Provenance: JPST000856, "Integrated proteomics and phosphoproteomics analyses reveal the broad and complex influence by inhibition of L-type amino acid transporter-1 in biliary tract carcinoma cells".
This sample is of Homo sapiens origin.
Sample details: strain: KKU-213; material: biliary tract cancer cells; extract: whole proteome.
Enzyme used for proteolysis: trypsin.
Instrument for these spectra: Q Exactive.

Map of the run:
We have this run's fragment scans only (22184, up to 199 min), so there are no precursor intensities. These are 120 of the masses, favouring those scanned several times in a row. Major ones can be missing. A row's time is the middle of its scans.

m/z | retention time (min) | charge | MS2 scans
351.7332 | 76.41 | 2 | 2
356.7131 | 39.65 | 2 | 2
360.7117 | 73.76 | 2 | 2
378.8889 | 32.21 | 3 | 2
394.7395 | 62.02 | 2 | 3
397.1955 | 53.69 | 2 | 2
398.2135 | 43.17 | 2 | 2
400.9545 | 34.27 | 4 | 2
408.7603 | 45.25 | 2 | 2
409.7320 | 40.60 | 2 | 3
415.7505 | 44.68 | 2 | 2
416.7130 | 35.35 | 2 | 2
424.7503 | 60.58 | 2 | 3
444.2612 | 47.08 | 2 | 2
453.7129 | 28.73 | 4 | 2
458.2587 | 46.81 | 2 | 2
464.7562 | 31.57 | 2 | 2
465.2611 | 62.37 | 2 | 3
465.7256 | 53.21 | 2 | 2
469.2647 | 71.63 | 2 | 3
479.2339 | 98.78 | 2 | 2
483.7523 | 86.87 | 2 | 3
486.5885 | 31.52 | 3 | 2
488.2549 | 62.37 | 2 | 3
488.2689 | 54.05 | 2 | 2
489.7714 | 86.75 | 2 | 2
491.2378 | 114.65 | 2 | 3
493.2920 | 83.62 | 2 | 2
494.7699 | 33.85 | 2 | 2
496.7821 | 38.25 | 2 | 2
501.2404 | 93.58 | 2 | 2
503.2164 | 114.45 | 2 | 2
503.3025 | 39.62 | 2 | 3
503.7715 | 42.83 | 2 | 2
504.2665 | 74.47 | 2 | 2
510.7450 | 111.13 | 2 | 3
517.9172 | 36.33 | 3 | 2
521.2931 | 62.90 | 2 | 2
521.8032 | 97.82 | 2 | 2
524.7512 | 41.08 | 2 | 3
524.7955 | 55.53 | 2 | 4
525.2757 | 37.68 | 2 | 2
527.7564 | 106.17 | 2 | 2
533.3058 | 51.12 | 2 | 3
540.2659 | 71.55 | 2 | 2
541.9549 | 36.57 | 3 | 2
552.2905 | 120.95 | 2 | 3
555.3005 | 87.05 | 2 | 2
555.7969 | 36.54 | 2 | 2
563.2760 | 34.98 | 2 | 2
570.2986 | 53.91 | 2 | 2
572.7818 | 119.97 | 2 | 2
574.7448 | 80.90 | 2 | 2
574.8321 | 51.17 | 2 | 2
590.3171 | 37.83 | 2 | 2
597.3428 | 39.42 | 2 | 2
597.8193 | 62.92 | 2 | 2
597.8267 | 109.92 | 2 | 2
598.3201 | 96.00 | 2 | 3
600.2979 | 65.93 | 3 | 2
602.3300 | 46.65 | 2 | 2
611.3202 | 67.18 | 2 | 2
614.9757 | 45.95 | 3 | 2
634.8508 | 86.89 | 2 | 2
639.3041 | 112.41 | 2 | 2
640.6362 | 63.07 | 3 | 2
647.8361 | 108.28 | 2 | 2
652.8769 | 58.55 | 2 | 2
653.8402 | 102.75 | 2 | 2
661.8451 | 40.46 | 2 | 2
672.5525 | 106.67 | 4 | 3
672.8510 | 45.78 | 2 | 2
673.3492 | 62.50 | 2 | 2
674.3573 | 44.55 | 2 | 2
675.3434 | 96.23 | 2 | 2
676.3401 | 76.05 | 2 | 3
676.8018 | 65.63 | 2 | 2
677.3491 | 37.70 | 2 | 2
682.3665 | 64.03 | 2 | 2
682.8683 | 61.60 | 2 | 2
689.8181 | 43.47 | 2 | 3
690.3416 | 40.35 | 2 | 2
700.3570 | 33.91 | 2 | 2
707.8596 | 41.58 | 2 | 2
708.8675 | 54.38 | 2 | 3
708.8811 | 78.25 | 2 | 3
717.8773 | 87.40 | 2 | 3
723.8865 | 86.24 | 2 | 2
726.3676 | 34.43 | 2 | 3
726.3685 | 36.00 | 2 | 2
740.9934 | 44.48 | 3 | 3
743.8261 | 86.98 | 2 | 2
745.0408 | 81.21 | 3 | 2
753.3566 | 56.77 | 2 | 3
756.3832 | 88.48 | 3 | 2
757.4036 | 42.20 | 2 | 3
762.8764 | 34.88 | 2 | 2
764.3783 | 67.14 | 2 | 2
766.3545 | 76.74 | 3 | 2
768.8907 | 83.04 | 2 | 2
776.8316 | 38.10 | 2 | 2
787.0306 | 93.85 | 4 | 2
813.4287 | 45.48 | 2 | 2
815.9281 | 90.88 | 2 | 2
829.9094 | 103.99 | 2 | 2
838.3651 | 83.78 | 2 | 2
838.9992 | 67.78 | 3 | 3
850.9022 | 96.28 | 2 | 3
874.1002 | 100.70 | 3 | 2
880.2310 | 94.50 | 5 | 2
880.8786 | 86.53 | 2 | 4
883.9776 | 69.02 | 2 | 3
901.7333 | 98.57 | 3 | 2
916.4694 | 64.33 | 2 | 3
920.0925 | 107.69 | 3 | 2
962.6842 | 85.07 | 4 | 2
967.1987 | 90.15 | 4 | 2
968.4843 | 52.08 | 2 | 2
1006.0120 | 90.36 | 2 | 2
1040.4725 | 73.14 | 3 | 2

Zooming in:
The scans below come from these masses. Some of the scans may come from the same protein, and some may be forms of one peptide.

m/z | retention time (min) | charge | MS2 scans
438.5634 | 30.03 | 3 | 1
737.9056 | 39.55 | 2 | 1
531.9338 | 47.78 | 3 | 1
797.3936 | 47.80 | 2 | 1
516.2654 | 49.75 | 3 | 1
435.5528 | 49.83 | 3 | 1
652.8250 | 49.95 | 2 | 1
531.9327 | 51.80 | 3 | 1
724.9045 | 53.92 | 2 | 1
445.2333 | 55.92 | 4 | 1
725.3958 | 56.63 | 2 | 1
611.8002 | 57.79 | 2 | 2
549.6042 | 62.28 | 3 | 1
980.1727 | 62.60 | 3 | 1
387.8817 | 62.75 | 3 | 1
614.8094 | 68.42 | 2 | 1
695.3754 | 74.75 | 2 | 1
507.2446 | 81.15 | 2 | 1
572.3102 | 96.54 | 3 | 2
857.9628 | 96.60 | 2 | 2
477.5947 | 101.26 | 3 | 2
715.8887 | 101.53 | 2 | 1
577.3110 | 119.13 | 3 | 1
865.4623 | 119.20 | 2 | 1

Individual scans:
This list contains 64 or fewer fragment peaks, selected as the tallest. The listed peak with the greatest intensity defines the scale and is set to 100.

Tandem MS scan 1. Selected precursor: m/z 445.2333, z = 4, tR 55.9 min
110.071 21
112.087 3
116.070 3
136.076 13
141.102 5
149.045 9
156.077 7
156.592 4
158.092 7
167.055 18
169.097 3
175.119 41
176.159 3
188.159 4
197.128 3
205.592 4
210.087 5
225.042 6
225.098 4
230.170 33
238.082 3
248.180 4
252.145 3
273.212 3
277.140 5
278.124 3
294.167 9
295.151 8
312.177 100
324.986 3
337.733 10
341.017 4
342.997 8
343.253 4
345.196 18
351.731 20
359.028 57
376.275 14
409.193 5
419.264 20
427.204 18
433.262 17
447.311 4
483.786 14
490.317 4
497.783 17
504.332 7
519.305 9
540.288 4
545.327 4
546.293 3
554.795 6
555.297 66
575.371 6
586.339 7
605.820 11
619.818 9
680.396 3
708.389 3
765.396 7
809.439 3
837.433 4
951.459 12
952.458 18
Ion assignments:
175.119  y1 +R
312.177  y2 +H
156.592  y2++
427.204  y3 +N(+0.98)
540.288  y4 +I
345.196  b1 +(+229.16)-N(+0.98)
351.731  b2++ +K(+229.16)
433.262  b3++ +Y
497.783  b4++ +E
555.297  b5++ +D
619.818  b6++ +E
158.092  y1-NH3
294.167  y2-H2O
295.151  y2-NH3
409.193  y3-H2O
205.592  y3-NH3++
546.293  b5-H2O++
765.396  internal-K(+229.16)YED
110.071  immonium H
112.087  immonium R-NH3
136.076  immonium Y
230.170  tag ion
Candidate: (+229.16)-N(+0.98)K(+229.16)YEDEIN(+0.98)HR (99%)
Protein: Keratin, type II cytoskeletal 7 (KRT7, P08729) (or a close relative)

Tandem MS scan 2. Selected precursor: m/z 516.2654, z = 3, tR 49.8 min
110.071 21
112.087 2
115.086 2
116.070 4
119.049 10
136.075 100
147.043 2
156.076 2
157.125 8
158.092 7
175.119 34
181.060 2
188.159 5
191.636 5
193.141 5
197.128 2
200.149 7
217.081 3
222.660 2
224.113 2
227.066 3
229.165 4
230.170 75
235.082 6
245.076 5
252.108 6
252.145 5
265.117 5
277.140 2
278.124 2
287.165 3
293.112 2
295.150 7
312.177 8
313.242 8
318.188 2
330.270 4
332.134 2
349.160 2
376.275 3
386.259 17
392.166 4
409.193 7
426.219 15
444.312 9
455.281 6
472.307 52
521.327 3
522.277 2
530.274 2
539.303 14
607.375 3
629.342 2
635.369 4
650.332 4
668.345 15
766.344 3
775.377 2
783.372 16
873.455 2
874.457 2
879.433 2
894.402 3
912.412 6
Ion assignments:
175.119  y1 +R
312.177  y2 +H
426.219  y3 +N
539.303  y4 +I
668.345  y5 +E
783.372  y6 +D
912.412  y7 +E
472.307  b2 +NK(+229.16)
635.369  b3 +Y
318.188  b3++
879.433  b5 +ED
158.092  y1-NH3
295.150  y2-NH3
409.193  y3-NH3
522.277  y4-NH3
650.332  y5-H2O
766.344  y6-NH3
894.402  y7-H2O
455.281  b2-NH3
444.312  a2
607.375  a3
217.081  internal-ED-CO
224.113  internal-NH-CO
227.066  internal-ED-H2O
245.076  internal-ED
252.108  internal-NH
265.117  internal-YE-CO
293.112  internal-YE
521.327  internal-K(+229.16)Y
110.071  immonium H
112.087  immonium R-NH3
136.075  immonium Y
230.170  tag ion
Candidate: NK(+229.16)YEDEINHR (99%)
Protein: Keratin, type II cytoskeletal 7 (KRT7, P08729) (or a close relative)

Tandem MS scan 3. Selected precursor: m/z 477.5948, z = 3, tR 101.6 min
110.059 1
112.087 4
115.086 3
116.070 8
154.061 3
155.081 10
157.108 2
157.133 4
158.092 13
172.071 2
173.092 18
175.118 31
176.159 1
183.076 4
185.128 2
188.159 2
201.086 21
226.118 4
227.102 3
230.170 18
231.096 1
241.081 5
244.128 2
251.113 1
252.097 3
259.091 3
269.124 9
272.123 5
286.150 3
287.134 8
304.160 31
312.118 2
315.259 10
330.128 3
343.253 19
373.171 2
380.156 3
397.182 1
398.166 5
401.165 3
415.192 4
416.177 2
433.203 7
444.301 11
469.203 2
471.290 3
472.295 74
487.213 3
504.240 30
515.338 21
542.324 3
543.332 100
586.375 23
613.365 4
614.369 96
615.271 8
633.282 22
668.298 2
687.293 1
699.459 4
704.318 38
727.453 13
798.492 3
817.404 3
Ion assignments:
175.118  y1 +R
304.160  y2 +E
433.203  y3 +E
504.240  y4 +A
633.282  y5 +E
704.318  y6 +A
817.404  y7 +I
343.253  b1 +(+229.16)-L
472.295  b2 +E
543.332  b3 +A
614.369  b4 +A
727.453  b5 +I
798.492  b6 +A
157.108  y1-H2O
158.092  y1-NH3
286.150  y2-H2O
287.134  y2-NH3
415.192  y3-H2O
416.177  y3-NH3
487.213  y4-NH3
615.271  y5-H2O
687.293  y6-NH3
315.259  a1
444.301  a2
515.338  a3
586.375  a4
699.459  a5
157.133  internal-AI-CO
173.092  internal-EA-CO
183.076  internal-EA-H2O
185.128  internal-AI
201.086  internal-EA
231.096  internal-EE-CO
241.081  internal-EE-H2O
259.091  internal-EE
272.123  internal-EAA
312.118  internal-EAE-H2O
330.128  internal-EAE
401.165  internal-AEAE
112.087  immonium R-NH3
230.170  tag ion
Candidate: (+229.16)-LEAAIAEAEER (99%)
Protein: Keratin, type II cytoskeletal 7 (KRT7, P08729) (or a close relative)

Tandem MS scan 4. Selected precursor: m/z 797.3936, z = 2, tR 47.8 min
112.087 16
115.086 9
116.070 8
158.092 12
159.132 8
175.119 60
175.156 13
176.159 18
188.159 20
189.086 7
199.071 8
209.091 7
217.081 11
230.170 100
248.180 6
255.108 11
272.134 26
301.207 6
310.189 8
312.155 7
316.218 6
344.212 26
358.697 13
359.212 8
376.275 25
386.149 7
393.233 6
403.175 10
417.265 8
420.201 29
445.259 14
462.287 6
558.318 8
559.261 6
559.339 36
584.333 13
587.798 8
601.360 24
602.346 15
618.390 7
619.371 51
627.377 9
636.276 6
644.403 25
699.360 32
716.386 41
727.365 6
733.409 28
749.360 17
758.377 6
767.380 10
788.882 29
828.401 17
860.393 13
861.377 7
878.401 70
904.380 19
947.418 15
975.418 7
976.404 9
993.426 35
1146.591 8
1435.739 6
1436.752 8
Ion assignments:
175.119  y1 +R
420.201  y3 +MN
636.276  y5 +SE
749.360  y6 +I
878.401  y7 +E
993.426  y8 +N(+0.98)
344.212  b1 +(+229.16)-N
445.259  b2 +T
601.360  b3 +R
716.386  b4 +N(+0.98)
587.798  b8++
158.092  y1-NH3
272.134  y2-NH3
403.175  y3-NH3
860.393  y7-H2O
861.377  y7-NH3
975.418  y8-H2O
976.404  y8-NH3
584.333  b3-NH3
699.360  b4-NH3
828.401  b5-NH3
316.218  a1
417.265  a2
788.882  p-NH3++
189.086  internal-SE-CO
199.071  internal-SE-H2O
217.081  internal-SE
112.087  immonium R-NH3
230.170  tag ion
Candidate: (+229.16)-NTRN(+0.98)EISEMNR (99%)
Protein: Keratin, type II cytoskeletal 7 (KRT7, P08729) (or a close relative)

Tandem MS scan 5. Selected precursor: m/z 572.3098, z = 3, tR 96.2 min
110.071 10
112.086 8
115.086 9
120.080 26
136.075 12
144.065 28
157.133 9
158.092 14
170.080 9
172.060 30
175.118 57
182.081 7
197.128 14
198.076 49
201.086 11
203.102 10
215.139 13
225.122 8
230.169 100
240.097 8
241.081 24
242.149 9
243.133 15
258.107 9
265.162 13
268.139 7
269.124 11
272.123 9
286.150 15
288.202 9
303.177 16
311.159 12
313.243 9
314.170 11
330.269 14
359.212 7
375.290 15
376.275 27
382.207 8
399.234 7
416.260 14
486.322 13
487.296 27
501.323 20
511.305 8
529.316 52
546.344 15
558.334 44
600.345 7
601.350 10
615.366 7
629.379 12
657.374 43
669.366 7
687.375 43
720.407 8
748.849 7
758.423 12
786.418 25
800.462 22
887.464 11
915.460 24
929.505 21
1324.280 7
Ion assignments:
175.118  y1 +R
303.177  y2 +Q
416.260  y3 +L
487.296  y4 +A
558.334  y5 +A
687.375  y6 +E
800.462  y7 +L
929.505  y8 +E
529.316  b2 +(+229.16)-AK(+100.02)
265.162  b2++
657.374  b3 +Q
786.418  b4 +E
915.460  b5 +E
158.092  y1-NH3
286.150  y2-NH3
399.234  y3-NH3
669.366  y6-H2O
511.305  b2-H2O
501.323  a2
629.379  a3
758.423  a4
887.464  a5
201.086  internal-EA
215.139  internal-EL-CO
225.122  internal-EL-H2O
240.097  internal-QE-H2O
242.149  internal-LQ
243.133  internal-EL
258.107  internal-QE
272.123  internal-EAA
314.170  internal-LEA
112.086  immonium R-NH3
230.169  tag ion
Candidate: (+229.16)-AK(+100.02)QEELEAALQR (90%)
Protein: Keratin, type II cytoskeletal 7 (KRT7, P08729) (or a close relative)

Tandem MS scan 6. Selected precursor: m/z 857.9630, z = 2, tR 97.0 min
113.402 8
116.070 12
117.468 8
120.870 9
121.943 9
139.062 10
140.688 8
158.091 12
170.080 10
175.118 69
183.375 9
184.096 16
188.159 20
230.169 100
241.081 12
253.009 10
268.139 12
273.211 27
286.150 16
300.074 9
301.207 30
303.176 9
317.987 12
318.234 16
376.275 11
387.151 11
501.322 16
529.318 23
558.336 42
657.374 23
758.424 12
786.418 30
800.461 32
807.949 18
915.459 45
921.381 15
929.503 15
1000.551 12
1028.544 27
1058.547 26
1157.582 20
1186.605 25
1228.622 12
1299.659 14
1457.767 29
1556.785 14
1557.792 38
The same neutral mass as scan 5, at another charge. Recurring here: scan 5's b3, b4, b5, y1, y2, y5, y7 and y8.
Ion assignments:
175.118  y1 +R
303.176  y2 +Q
558.336  y5 +AAL
800.461  y7 +LE
929.503  y8 +E
1058.547  y9 +E
1186.605  y10 +Q
301.207  b1 +(+229.16)-A
529.318  b2 +K(+100.02)
657.374  b3 +Q
786.418  b4 +E
915.459  b5 +E
1028.544  b6 +L
1157.582  b7 +E
1228.622  b8 +A
1299.659  b9 +A
158.091  y1-NH3
286.150  y2-NH3
273.211  a1
501.322  a2
758.424  a4
1000.551  a6
387.151  internal-QEE
230.169  tag ion
Candidate: (+229.16)-AK(+100.02)QEELEAALQR (90%)
Protein: Keratin, type II cytoskeletal 7 (KRT7, P08729) (or a close relative)

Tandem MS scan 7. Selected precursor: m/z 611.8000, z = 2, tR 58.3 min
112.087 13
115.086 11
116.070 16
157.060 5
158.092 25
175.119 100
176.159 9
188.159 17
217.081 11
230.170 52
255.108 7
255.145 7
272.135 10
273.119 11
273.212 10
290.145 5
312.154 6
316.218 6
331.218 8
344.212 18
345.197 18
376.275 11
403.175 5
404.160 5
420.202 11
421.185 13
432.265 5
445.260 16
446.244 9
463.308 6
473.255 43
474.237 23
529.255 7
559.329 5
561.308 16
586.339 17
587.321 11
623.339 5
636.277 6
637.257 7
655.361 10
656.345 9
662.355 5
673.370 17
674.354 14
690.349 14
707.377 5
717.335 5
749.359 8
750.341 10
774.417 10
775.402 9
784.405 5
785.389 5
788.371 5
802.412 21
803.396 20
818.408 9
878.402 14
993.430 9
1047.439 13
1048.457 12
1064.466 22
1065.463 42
Ion assignments:
175.119  y1 +R
290.145  y2 +N(+0.98)
421.185  y3 +M
637.257  y5 +SE
750.341  y6 +I
344.212  b1 +(+229.16)-N
473.255  b2 +E
586.339  b3 +I
673.370  b4 +S
802.412  b5 +E
158.092  y1-NH3
272.135  y2-H2O
273.119  y2-NH3
403.175  y3-H2O
404.160  y3-NH3
655.361  b4-H2O
656.345  b4-NH3
784.405  b5-H2O
785.389  b5-NH3
316.218  a1
445.260  a2
774.417  a5
112.087  immonium R-NH3
230.170  tag ion
Candidate: (+229.16)-NEISEMN(+0.98)R (90%); alternatively (+229.16)-N(+0.98)EISEMNR (10%)
Protein: Keratin, type II cytoskeletal 7 (KRT7, P08729) (or a close relative)

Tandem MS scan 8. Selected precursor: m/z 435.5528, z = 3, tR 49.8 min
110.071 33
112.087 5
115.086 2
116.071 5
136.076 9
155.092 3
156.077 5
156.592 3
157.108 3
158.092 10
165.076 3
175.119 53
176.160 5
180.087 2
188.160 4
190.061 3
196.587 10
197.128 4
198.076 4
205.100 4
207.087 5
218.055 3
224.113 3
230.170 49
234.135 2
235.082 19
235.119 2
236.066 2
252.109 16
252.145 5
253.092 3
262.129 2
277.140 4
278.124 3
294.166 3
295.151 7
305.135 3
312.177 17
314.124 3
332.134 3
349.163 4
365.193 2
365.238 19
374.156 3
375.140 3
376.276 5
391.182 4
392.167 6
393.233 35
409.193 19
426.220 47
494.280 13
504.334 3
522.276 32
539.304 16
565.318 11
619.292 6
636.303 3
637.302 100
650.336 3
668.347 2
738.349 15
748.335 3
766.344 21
Relative to scan 2, this peptide measures about 242.14 Da lighter. Recurring here: that scan's y1, y2, y3, y4 and y5. Moved by the same mass: scan 2's b3 to 393.233 (b1 here), b5 to 637.302 (b3 here).
Ion assignments:
175.119  y1 +R
312.177  y2 +H
156.592  y2++
426.220  y3 +N
539.304  y4 +I
668.347  y5 +E
393.233  b1 +(+229.16)-Y
522.276  b2 +E
637.302  b3 +D
766.344  b4 +E
157.108  y1-H2O
158.092  y1-NH3
294.166  y2-H2O
295.151  y2-NH3
409.193  y3-NH3
205.100  y3-NH3++
650.336  y5-H2O
619.292  b3-H2O
748.335  b4-H2O
365.238  a1
494.280  a2
738.349  a4
224.113  internal-NH-CO
252.109  internal-NH
365.193  internal-INH
110.071  immonium H
112.087  immonium R-NH3
136.076  immonium Y
230.170  tag ion
Candidate: (+229.16)-YEDEINHR (99%)
Protein: Keratin, type II cytoskeletal 7 (KRT7, P08729) (or a close relative)

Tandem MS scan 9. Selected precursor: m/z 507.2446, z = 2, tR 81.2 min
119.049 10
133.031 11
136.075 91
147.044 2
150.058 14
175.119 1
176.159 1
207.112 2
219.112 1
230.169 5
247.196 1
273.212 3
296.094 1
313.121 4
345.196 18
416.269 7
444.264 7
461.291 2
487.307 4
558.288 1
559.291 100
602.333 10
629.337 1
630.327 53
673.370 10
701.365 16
Ion assignments:
150.058  y1 +M
313.121  y2 +Y
345.196  b1 +(+229.16)-D
444.264  b2 +V
559.291  b3 +D
630.327  b4 +A
701.365  b5 +A
416.269  a2
602.333  a4
673.370  a5
136.075  immonium Y
230.169  tag ion
Candidate: (+229.16)-DVDAAYM (99%)
Protein: Keratin, type II cytoskeletal 7 (KRT7, P08729) (or a close relative)

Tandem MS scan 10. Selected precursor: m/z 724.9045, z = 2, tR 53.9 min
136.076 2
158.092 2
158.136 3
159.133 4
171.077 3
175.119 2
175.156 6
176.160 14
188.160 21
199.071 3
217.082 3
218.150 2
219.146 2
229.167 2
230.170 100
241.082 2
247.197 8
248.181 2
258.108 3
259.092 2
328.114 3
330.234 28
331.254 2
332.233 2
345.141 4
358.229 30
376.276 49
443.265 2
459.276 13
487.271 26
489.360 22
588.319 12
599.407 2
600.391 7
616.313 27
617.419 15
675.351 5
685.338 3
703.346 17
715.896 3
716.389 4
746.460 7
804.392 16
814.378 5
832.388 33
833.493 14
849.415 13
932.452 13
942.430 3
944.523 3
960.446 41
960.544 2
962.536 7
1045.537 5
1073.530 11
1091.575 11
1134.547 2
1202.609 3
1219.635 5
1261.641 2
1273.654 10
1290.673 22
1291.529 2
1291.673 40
Ion assignments:
376.276  y1 +K(+229.16)
489.360  y2 +I
617.419  y3 +Q
746.460  y4 +E
833.493  y5 +S
962.536  y6 +E
1091.575  y7 +E
358.229  b1 +(+229.16)-Q
487.271  b2 +E
616.313  b3 +E
703.346  b4 +S
832.388  b5 +E
960.446  b6 +Q
1073.530  b7 +I
599.407  y3-H2O
600.391  y3-NH3
944.523  y6-H2O
685.338  b4-H2O
814.378  b5-H2O
942.430  b6-H2O
330.234  a1
459.276  a2
588.319  a3
675.351  a4
804.392  a5
932.452  a6
1045.537  a7
715.896  p-H2O++
716.389  p-NH3++
199.071  internal-ES-H2O
217.082  internal-ES
241.082  internal-EE-H2O
258.108  internal-EQ
259.092  internal-EE
345.141  internal-SEQ
230.170  tag ion
Candidate: (+229.16)-QEESEQIK(+229.16) (99%)
Protein: Keratin, type II cytoskeletal 7 (KRT7, P08729) (or a close relative)

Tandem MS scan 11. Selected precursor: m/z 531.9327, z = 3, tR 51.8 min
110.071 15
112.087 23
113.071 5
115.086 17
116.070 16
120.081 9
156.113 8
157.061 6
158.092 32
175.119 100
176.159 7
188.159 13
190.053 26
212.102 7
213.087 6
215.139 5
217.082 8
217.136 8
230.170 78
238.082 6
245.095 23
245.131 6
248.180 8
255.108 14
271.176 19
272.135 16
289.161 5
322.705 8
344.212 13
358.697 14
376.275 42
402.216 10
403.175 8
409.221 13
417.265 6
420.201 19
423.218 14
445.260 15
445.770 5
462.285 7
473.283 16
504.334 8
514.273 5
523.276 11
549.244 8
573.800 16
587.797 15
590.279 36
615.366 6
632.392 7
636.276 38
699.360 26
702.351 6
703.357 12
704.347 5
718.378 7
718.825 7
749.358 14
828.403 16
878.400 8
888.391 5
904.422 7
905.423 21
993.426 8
Same neutral mass as scan 4, in a different charge state, but 4 min later. Recurring here: scan 4's b2, b8++, y1, y3, y5, y6, y7 and y8.
Ion assignments:
175.119  y1 +R
289.161  y2 +N
420.201  y3 +M
549.244  y4 +E
636.276  y5 +S
749.358  y6 +I
878.400  y7 +E
993.426  y8 +N(+0.98)
344.212  b1 +(+229.16)-N
445.260  b2 +T
358.697  b4++ +RN(+0.98)
423.218  b5++ +E
523.276  b7++ +IS
587.797  b8++ +E
158.092  y1-NH3
272.135  y2-NH3
403.175  y3-NH3
699.360  b4-NH3
828.403  b5-NH3
514.273  b7-H2O++
417.265  a2
217.082  internal-SE
112.087  immonium R-NH3
230.170  tag ion
Candidate: (+229.16)-NTRN(+0.98)EISEMNR (99%)
Protein: Keratin, type II cytoskeletal 7 (KRT7, P08729) (or a close relative)

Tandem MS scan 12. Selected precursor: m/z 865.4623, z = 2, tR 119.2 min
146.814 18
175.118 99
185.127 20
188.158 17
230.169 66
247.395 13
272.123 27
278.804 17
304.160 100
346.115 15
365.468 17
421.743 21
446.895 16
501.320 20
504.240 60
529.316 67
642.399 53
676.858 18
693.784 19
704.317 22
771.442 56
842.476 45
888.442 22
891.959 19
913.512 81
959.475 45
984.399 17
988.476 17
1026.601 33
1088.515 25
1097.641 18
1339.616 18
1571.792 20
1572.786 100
Against scan 3, this peptide measures about 299.15 Da heavier. The peaks in common include scan 3's y1, y2, y4 and y6. Shifted by that mass: that scan's b1 to 642.399 (b3 here), b2 to 771.442 (b4 here), b3 to 842.476 (b5 here), b4 to 913.512 (b6 here), b5 to 1026.601 (b7 here).
Ion assignments:
175.118  y1 +R
304.160  y2 +E
504.240  y4 +AE
704.317  y6 +AE
888.442  y8 +AI
959.475  y9 +A
1088.515  y10 +E
529.316  b2 +(+229.16)-AK(+100.02)
642.399  b3 +L
771.442  b4 +E
842.476  b5 +A
913.512  b6 +A
1026.601  b7 +I
1097.641  b8 +A
501.320  a2
185.127  internal-AI
272.123  internal-EAA
230.169  tag ion
Candidate: (+229.16)-AK(+100.02)LEAAIAEAEER (90%)
Protein: Keratin, type II cytoskeletal 7 (KRT7, P08729) (or a close relative)

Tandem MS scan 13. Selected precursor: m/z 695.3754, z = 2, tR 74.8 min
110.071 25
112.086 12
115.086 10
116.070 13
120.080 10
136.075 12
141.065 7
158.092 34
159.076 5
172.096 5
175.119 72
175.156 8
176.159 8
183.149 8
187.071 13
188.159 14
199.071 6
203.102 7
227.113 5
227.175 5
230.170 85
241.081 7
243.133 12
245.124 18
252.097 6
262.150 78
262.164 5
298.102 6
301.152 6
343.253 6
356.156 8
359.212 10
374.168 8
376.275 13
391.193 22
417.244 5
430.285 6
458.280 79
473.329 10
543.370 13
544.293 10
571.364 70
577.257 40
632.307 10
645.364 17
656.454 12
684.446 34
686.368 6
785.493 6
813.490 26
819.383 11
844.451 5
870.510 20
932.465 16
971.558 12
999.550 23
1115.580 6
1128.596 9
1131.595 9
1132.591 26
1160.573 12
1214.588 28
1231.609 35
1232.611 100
Ion assignments:
175.119  y1 +R
262.150  y2 +S
391.193  y3 +E
577.257  y5 +GE
819.383  y7 +LE
932.465  y8 +L
458.280  b1 +(+229.16)-K(+100.02)
571.364  b2 +L
684.446  b3 +L
813.490  b4 +E
870.510  b5 +G
999.550  b6 +E
1128.596  b7 +E
158.092  y1-NH3
245.124  y2-NH3
374.168  y3-NH3
430.285  a1
543.370  a2
656.454  a3
785.493  a4
971.558  a6
686.368  p-H2O++
159.076  internal-EG-CO
187.071  internal-EG
227.175  internal-LL
243.133  internal-LE
112.086  immonium R-NH3
230.170  tag ion
Candidate: (+229.16)-K(+100.02)LLEGEESR (90%)
Protein: Keratin, type II cytoskeletal 7 (KRT7, P08729) (or a close relative)

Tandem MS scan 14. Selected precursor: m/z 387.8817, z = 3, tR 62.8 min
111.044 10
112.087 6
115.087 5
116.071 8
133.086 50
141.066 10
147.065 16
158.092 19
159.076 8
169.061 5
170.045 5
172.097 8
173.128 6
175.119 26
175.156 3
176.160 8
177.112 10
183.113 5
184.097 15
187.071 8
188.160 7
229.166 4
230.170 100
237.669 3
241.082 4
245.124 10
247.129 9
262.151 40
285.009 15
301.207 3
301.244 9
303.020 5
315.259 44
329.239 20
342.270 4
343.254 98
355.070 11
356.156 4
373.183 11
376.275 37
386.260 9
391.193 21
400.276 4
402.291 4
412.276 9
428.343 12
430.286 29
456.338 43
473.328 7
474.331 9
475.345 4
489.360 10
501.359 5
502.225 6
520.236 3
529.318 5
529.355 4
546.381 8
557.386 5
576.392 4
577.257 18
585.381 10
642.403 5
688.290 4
Relative to scan 13, the neutral mass is about 228.11 Da lighter. The peaks in common include scan 13's y1, y2, y3 and y5. Moved by the same mass: that scan's b2 to 343.254 (b1 here), b3 to 456.338 (b2 here), b4 to 585.381 (b3 here), b5 to 642.403 (b4 here).
Ion assignments:
175.119  y1 +R
262.151  y2 +S
391.193  y3 +E
520.236  y4 +E
577.257  y5 +G
343.254  b1 +(+229.16)-L
456.338  b2 +L
585.381  b3 +E
642.403  b4 +G
158.092  y1-NH3
245.124  y2-NH3
373.183  y3-H2O
502.225  y4-H2O
688.290  y6-H2O
315.259  a1
428.343  a2
557.386  a3
159.076  internal-EG-CO
169.061  internal-EG-H2O
187.071  internal-EG
112.087  immonium R-NH3
230.170  tag ion
Candidate: (+229.16)-LLEGEESR (99%)
Protein: Keratin, type II cytoskeletal 7 (KRT7, P08729) (or a close relative)

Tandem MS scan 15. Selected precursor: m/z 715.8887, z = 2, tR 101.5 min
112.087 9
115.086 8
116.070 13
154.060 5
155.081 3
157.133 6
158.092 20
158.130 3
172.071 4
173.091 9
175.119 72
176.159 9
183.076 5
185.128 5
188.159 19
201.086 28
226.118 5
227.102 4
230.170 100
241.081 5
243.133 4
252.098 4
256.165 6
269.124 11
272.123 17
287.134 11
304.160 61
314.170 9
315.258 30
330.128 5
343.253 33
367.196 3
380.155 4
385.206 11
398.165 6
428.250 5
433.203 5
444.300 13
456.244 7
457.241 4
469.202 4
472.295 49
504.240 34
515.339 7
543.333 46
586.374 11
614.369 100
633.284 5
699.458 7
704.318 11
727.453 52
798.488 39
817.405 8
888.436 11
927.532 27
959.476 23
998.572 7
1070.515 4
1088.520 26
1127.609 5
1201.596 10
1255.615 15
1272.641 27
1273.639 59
The same neutral mass as scan 3, in a different charge state and at about the same time. The peaks in common include that scan's b6, y1, y2, y3, y4, y5, y6 and y7.
Ion assignments:
175.119  y1 +R
304.160  y2 +E
433.203  y3 +E
504.240  y4 +A
633.284  y5 +E
704.318  y6 +A
817.405  y7 +I
888.436  y8 +A
959.476  y9 +A
1088.520  y10 +E
343.253  b1 +(+229.16)-L
472.295  b2 +E
543.333  b3 +A
614.369  b4 +A
727.453  b5 +I
798.488  b6 +A
927.532  b7 +E
998.572  b8 +A
1127.609  b9 +E
158.092  y1-NH3
287.134  y2-NH3
1070.515  y10-H2O
315.258  a1
444.300  a2
515.339  a3
586.374  a4
699.458  a5
157.133  internal-AI-CO
173.091  internal-EA-CO
183.076  internal-EA-H2O
185.128  internal-AI
201.086  internal-EA
256.165  internal-AAI
272.123  internal-EAA
314.170  internal-IAE
330.128  internal-EAE
385.206  internal-EAAI
112.087  immonium R-NH3
230.170  tag ion
Candidate: (+229.16)-LEAAIAEAEER (99%)
Protein: Keratin, type II cytoskeletal 7 (KRT7, P08729) (or a close relative)

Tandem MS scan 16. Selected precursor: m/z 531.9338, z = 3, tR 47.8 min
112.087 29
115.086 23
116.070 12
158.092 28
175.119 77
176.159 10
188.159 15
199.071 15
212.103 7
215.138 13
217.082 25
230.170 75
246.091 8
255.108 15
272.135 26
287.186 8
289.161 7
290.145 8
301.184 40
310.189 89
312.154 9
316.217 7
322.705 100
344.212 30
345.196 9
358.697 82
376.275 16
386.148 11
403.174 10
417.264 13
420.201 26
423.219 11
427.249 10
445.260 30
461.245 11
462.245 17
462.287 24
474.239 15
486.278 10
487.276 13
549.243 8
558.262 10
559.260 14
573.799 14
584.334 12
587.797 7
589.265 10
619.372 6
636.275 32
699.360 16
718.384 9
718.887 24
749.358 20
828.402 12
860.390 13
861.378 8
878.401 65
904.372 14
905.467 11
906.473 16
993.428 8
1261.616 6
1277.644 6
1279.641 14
Same precursor as scan 11, but 4 min earlier. The peaks in common include scan 11's y1, y2, y3, y4, y5, y6, y7 and y8.
Ion assignments:
175.119  y1 +R
289.161  y2 +N
420.201  y3 +M
549.243  y4 +E
636.275  y5 +S
749.358  y6 +I
878.401  y7 +E
993.428  y8 +N(+0.98)
344.212  b1 +(+229.16)-N
445.260  b2 +T
301.184  b3++ +R
358.697  b4++ +N(+0.98)
423.219  b5++ +E
587.797  b8++ +ISE
158.092  y1-NH3
272.135  y2-NH3
403.174  y3-NH3
860.390  y7-H2O
861.378  y7-NH3
427.249  b2-H2O
584.334  b3-NH3
699.360  b4-NH3
828.402  b5-NH3
316.217  a1
417.264  a2
199.071  internal-SE-H2O
217.082  internal-SE
246.091  internal-MN
112.087  immonium R-NH3
230.170  tag ion
Candidate: (+229.16)-NTRN(+0.98)EISEMNR (99%)
Protein: Keratin, type II cytoskeletal 7 (KRT7, P08729) (or a close relative)

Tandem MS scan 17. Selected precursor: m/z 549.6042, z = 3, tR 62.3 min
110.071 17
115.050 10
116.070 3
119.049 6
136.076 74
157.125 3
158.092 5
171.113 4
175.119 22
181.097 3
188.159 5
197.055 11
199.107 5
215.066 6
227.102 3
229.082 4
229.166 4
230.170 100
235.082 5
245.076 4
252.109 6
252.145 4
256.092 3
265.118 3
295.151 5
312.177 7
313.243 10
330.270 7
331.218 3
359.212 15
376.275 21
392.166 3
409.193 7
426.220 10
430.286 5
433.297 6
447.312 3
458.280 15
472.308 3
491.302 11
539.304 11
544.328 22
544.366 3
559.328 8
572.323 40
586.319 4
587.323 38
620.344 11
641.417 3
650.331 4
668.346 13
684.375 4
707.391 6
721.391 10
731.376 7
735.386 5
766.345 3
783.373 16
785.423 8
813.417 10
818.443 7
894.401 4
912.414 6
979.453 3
Compared with scan 2, this peptide measures about 100.02 Da heavier. Shared peaks include scan 2's y1, y2, y3, y4, y5, y6 and y7. Moved by the same mass: that scan's b2 to 572.323, b3 to 735.386, b5 to 979.453.
Ion assignments:
175.119  y1 +R
312.177  y2 +H
426.220  y3 +N
539.304  y4 +I
668.346  y5 +E
783.373  y6 +D
912.414  y7 +E
572.323  b2 +(+229.16)-NK(+100.02)
735.386  b3 +Y
979.453  b5 +ED
158.092  y1-NH3
295.151  y2-NH3
409.193  y3-NH3
650.331  y5-H2O
766.345  y6-NH3
894.401  y7-H2O
544.328  a2
707.391  a3
245.076  internal-ED
252.109  internal-NH
110.071  immonium H
136.076  immonium Y
230.170  tag ion
Candidate: (+229.16)-NK(+100.02)YEDEINHR (90%)
Protein: Keratin, type II cytoskeletal 7 (KRT7, P08729) (or a close relative)

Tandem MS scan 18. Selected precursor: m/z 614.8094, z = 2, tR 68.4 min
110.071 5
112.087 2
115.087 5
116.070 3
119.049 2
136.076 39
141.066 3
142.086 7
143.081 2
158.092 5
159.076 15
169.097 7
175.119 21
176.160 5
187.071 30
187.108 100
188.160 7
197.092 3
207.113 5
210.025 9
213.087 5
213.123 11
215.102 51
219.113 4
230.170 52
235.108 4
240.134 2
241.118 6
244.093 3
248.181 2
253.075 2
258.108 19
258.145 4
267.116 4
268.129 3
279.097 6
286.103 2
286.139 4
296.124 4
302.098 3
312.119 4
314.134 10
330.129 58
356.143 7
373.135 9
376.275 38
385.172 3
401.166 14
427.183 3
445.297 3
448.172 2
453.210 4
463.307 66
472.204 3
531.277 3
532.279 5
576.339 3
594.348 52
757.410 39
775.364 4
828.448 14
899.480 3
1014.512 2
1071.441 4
Ion assignments:
376.275  y1 +K(+229.16)
463.307  y2 +S
594.348  y3 +M
757.410  y4 +Y
828.448  y5 +A
899.480  y6 +A
1014.512  y7 +D
215.102  b2 +DV
330.129  b3 +D
401.166  b4 +A
472.204  b5 +A
445.297  y2-H2O
576.339  y3-H2O
197.092  b2-H2O
312.119  b3-H2O
187.108  a2
115.087  internal-AA-CO
143.081  internal-AA
159.076  internal-DA-CO
187.071  internal-DA
207.113  internal-AY-CO
235.108  internal-AY
258.108  internal-DAA
286.139  internal-VDA
136.076  immonium Y
230.170  tag ion
Candidate: DVDAAYMSK(+229.16) (99%)
Protein: Keratin, type II cytoskeletal 7 (KRT7, P08729) (or a close relative)

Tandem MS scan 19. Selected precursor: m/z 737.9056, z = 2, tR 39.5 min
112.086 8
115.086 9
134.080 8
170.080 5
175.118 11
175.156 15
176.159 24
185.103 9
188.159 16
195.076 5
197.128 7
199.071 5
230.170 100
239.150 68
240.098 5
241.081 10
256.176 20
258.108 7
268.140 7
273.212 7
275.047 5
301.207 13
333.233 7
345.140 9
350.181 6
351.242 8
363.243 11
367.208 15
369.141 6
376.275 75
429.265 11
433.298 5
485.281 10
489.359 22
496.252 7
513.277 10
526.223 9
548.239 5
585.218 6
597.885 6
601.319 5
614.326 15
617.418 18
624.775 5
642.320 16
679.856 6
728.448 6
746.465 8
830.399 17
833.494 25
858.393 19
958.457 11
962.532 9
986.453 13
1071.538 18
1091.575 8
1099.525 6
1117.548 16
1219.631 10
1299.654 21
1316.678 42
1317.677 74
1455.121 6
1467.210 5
Against scan 10, this peptide measures about 26.00 Da heavier. Recurring here: scan 10's y1, y2, y3, y4, y5, y6 and y7. Shifted by that mass: scan 10's b2 to 513.277 (b4 here), b3 to 642.320 (b5 here), b5 to 858.393 (b7 here), b6 to 986.453 (b8 here), b7 to 1099.525 (b9 here).
Ion assignments:
376.275  y1 +K(+229.16)
489.359  y2 +I
617.418  y3 +Q
746.465  y4 +E
833.494  y5 +S
962.532  y6 +E
1091.575  y7 +E
1219.631  y8 +Q
256.176  b2 +VR
513.277  b4 +QE
642.320  b5 +E
858.393  b7 +SE
986.453  b8 +Q
1099.525  b9 +I
728.448  y4-H2O
601.319  y8-H2O++
679.856  y9-NH3++
239.150  b2-NH3
367.208  b3-NH3
496.252  b4-NH3
485.281  a4
614.326  a5
830.399  a7
958.457  a8
1071.538  a9
345.140  internal-SEQ
112.086  immonium R-NH3
230.170  tag ion
Candidate: VRQEESEQIK(+229.16) (99%)
Protein: Keratin, type II cytoskeletal 7 (KRT7, P08729) (or a close relative)

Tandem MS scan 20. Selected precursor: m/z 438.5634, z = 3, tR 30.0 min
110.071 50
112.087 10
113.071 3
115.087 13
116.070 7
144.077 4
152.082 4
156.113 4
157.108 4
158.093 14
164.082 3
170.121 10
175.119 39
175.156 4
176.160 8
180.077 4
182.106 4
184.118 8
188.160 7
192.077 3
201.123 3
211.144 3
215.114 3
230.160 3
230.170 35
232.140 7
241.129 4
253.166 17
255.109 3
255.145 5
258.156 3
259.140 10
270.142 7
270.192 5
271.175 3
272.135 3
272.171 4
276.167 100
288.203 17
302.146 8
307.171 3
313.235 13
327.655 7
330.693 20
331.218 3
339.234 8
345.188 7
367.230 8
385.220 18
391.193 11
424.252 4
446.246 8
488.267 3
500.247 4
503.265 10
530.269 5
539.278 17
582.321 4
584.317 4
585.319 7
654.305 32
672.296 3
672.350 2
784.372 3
Ion assignments:
175.119  y1 +R
276.167  y2 +T
391.193  y3 +N(+0.98)
330.693  y5++ +LR
367.230  b1 +(+229.16)-H
184.118  b1++
424.252  b2 +G
539.278  b3 +D
270.142  b3++
654.305  b4 +D
327.655  b4++
157.108  y1-H2O
158.093  y1-NH3
258.156  y2-H2O
259.140  y2-NH3
530.269  y4-NH3
339.234  a1
270.192  internal-LR
272.135  internal-RN(+0.98)
385.220  internal-DLR
500.247  internal-DDLR
110.071  immonium H
112.087  immonium R-NH3
230.170  tag ion
Candidate: (+229.16)-HGDDLRN(+0.98)TR (99%)
Protein: Keratin, type II cytoskeletal 7 (KRT7, P08729) (or a close relative)

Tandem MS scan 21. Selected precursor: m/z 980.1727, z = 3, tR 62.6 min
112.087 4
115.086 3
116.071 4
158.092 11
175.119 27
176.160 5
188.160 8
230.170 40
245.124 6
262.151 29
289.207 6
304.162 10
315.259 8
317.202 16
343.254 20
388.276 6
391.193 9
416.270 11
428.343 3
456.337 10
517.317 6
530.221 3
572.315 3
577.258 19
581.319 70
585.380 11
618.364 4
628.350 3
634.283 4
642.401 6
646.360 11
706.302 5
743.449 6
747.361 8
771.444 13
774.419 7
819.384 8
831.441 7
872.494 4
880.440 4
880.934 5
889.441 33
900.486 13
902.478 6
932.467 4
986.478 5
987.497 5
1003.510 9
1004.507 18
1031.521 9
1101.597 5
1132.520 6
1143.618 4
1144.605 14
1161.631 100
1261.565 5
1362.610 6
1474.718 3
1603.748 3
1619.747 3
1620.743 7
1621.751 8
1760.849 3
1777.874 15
Ion assignments:
175.119  y1 +R
262.151  y2 +S
391.193  y3 +E
577.258  y5 +GE
706.302  y6 +E
819.384  y7 +L
932.467  y8 +L
343.254  b1 +(+229.16)-L
642.401  b4 +ALD
158.092  y1-NH3
245.124  y2-NH3
315.259  a1
112.087  immonium R-NH3
230.170  tag ion
Candidate: (+229.16)-LALDIEIAT(+79.97)Y(+79.97)RK(+229.16)LLEGEESR picked at isotope +1 (85%)
Protein: Keratin, type II cytoskeletal 7 (KRT7, P08729) (or a close relative)

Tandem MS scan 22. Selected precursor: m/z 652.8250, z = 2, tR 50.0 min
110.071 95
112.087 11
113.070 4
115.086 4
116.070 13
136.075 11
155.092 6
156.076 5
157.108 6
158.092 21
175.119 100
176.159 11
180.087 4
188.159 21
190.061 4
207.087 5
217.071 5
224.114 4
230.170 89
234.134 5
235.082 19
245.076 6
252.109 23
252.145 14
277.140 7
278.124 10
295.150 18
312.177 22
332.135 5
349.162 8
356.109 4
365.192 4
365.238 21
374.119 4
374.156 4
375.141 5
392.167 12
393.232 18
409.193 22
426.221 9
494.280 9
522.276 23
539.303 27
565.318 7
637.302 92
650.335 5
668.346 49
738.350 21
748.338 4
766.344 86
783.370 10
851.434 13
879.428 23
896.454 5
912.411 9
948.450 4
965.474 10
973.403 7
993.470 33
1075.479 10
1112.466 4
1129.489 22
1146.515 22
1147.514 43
Same neutral mass as scan 8, in a different charge state and at about the same time. Shared peaks include that scan's b2, b3, b4, y1, y2, y3, y4 and y5.
Ion assignments:
175.119  y1 +R
312.177  y2 +H
426.221  y3 +N
539.303  y4 +I
668.346  y5 +E
783.370  y6 +D
912.411  y7 +E
393.232  b1 +(+229.16)-Y
522.276  b2 +E
637.302  b3 +D
766.344  b4 +E
879.428  b5 +I
993.470  b6 +N
157.108  y1-H2O
158.092  y1-NH3
295.150  y2-NH3
409.193  y3-NH3
650.335  y5-H2O
748.338  b4-H2O
365.238  a1
494.280  a2
738.350  a4
851.434  a5
965.474  a6
224.114  internal-NH-CO
245.076  internal-ED
252.109  internal-NH
356.109  internal-EDE-H2O
365.192  internal-INH
374.119  internal-EDE
110.071  immonium H
112.087  immonium R-NH3
136.075  immonium Y
230.170  tag ion
Candidate: (+229.16)-YEDEINHR (99%)
Protein: Keratin, type II cytoskeletal 7 (KRT7, P08729) (or a close relative)

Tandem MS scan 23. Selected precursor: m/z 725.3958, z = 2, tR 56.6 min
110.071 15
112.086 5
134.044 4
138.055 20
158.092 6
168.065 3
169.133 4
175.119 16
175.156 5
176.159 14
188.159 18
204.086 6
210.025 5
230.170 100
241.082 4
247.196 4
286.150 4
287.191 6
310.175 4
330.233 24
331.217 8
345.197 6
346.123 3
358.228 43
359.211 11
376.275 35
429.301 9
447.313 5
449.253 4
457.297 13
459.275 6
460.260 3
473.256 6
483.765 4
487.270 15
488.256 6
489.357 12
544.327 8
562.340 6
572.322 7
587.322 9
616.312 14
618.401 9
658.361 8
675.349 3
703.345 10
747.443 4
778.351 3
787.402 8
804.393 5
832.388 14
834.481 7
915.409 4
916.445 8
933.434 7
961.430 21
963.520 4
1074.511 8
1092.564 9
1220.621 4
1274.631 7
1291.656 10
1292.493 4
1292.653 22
Relative to scan 10, the neutral mass is about 0.98 Da heavier. Shared peaks include scan 10's b1, b2, b3, b4, b5, y1 and y2. Moved by the same mass: that scan's b6 to 961.430, b7 to 1074.511, y3 to 618.401, y4 to 747.443, y5 to 834.481.
Ion assignments:
376.275  y1 +K(+229.16)
489.357  y2 +I
618.401  y3 +Q(+0.98)
747.443  y4 +E
834.481  y5 +S
963.520  y6 +E
1092.564  y7 +E
358.228  b1 +(+229.16)-Q
487.270  b2 +E
616.312  b3 +E
703.345  b4 +S
832.388  b5 +E
961.430  b6 +Q(+0.98)
1074.511  b7 +I
473.256  y6-H2O++
330.233  a1
459.275  a2
675.349  a4
804.393  a5
933.434  a6
346.123  internal-EES
230.170  tag ion
Candidate: (+229.16)-QEESEQ(+0.98)IK(+229.16) (99%)
Protein: Keratin, type II cytoskeletal 7 (KRT7, P08729) (or a close relative)

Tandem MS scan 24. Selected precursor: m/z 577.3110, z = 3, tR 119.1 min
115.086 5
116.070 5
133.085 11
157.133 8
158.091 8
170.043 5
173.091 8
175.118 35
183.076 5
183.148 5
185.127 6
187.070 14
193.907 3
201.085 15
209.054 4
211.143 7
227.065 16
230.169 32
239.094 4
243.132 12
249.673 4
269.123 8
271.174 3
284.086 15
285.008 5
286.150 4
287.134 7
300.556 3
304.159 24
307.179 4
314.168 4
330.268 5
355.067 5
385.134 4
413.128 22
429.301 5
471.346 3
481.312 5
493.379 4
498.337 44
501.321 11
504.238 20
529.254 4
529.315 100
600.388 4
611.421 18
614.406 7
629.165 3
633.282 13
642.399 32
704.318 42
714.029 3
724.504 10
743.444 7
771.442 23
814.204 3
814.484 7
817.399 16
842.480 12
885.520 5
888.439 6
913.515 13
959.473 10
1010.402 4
Same neutral mass as scan 12, in a different charge state and at about the same time. Shared peaks include that scan's b5, b6, y1, y2, y4, y6, y8 and y9.
Ion assignments:
175.118  y1 +R
304.159  y2 +E
504.238  y4 +AE
633.282  y5 +E
704.318  y6 +A
817.399  y7 +I
888.439  y8 +A
959.473  y9 +A
529.315  b2 +(+229.16)-AK(+100.02)
642.399  b3 +L
771.442  b4 +E
842.480  b5 +A
913.515  b6 +A
158.091  y1-NH3
286.150  y2-H2O
287.134  y2-NH3
501.321  a2
614.406  a3
743.444  a4
814.484  a5
885.520  a6
157.133  internal-AI-CO
173.091  internal-EA-CO
183.076  internal-EA-H2O
185.127  internal-AI
201.085  internal-EA
243.132  internal-LE
314.168  internal-LEA
230.169  tag ion
Candidate: (+229.16)-AK(+100.02)LEAAIAEAEER (90%)
Protein: Keratin, type II cytoskeletal 7 (KRT7, P08729) (or a close relative)

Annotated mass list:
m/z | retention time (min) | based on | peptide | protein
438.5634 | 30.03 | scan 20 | (+229.16)-HGDDLRN(+0.98)TR | KRT7 (or a close relative)
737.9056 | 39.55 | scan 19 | VRQEESEQIK(+229.16) | KRT7 (or a close relative)
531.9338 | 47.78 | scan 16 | (+229.16)-NTRN(+0.98)EISEMNR | KRT7 (or a close relative)
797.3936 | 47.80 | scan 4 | (+229.16)-NTRN(+0.98)EISEMNR | KRT7 (or a close relative)
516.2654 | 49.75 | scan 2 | NK(+229.16)YEDEINHR | KRT7 (or a close relative)
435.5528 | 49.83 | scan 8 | (+229.16)-YEDEINHR | KRT7 (or a close relative)
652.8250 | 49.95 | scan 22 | (+229.16)-YEDEINHR | KRT7 (or a close relative)
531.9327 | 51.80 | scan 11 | (+229.16)-NTRN(+0.98)EISEMNR | KRT7 (or a close relative)
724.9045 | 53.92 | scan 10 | (+229.16)-QEESEQIK(+229.16) | KRT7 (or a close relative)
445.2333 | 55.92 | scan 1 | (+229.16)-N(+0.98)K(+229.16)YEDEIN(+0.98)HR | KRT7 (or a close relative)
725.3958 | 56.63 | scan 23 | (+229.16)-QEESEQ(+0.98)IK(+229.16) | KRT7 (or a close relative)
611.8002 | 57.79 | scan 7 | (+229.16)-NEISEMN(+0.98)R (site uncertain) | KRT7 (or a close relative)
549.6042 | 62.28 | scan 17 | (+229.16)-NK(+100.02)YEDEINHR | KRT7 (or a close relative)
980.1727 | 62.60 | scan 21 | (+229.16)-LALDIEIAT(+79.97)Y(+79.97)RK(+229.16)LLEGEESR picked at isotope +1 | KRT7 (or a close relative)
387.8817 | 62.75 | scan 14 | (+229.16)-LLEGEESR | KRT7 (or a close relative)
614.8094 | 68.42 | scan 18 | DVDAAYMSK(+229.16) | KRT7 (or a close relative)
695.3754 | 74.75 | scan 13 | (+229.16)-K(+100.02)LLEGEESR | KRT7 (or a close relative)
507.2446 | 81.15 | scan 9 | (+229.16)-DVDAAYM | KRT7 (or a close relative)
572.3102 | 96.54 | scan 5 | (+229.16)-AK(+100.02)QEELEAALQR | KRT7 (or a close relative)
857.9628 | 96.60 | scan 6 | (+229.16)-AK(+100.02)QEELEAALQR | KRT7 (or a close relative)
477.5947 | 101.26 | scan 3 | (+229.16)-LEAAIAEAEER | KRT7 (or a close relative)
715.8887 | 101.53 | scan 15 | (+229.16)-LEAAIAEAEER | KRT7 (or a close relative)
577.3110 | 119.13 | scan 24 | (+229.16)-AK(+100.02)LEAAIAEAEER | KRT7 (or a close relative)
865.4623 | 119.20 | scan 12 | (+229.16)-AK(+100.02)LEAAIAEAEER | KRT7 (or a close relative)

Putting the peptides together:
- Scans 1, 2, 3, 4, 5, 6, 7, 8, 9, 10, 11, 12, 13, 14, 15, 16, 17, 18, 19, 20, 21, 22, 23 and 24: 15 peptides of Keratin, type II cytoskeletal 7 (KRT7, P08729). These scans cover residues 87-96, 178-187, 200-208, 297-313, 330-342, 352-363 and 383-402 of its 469 residues. 4 of the peptides could also come from a close relative.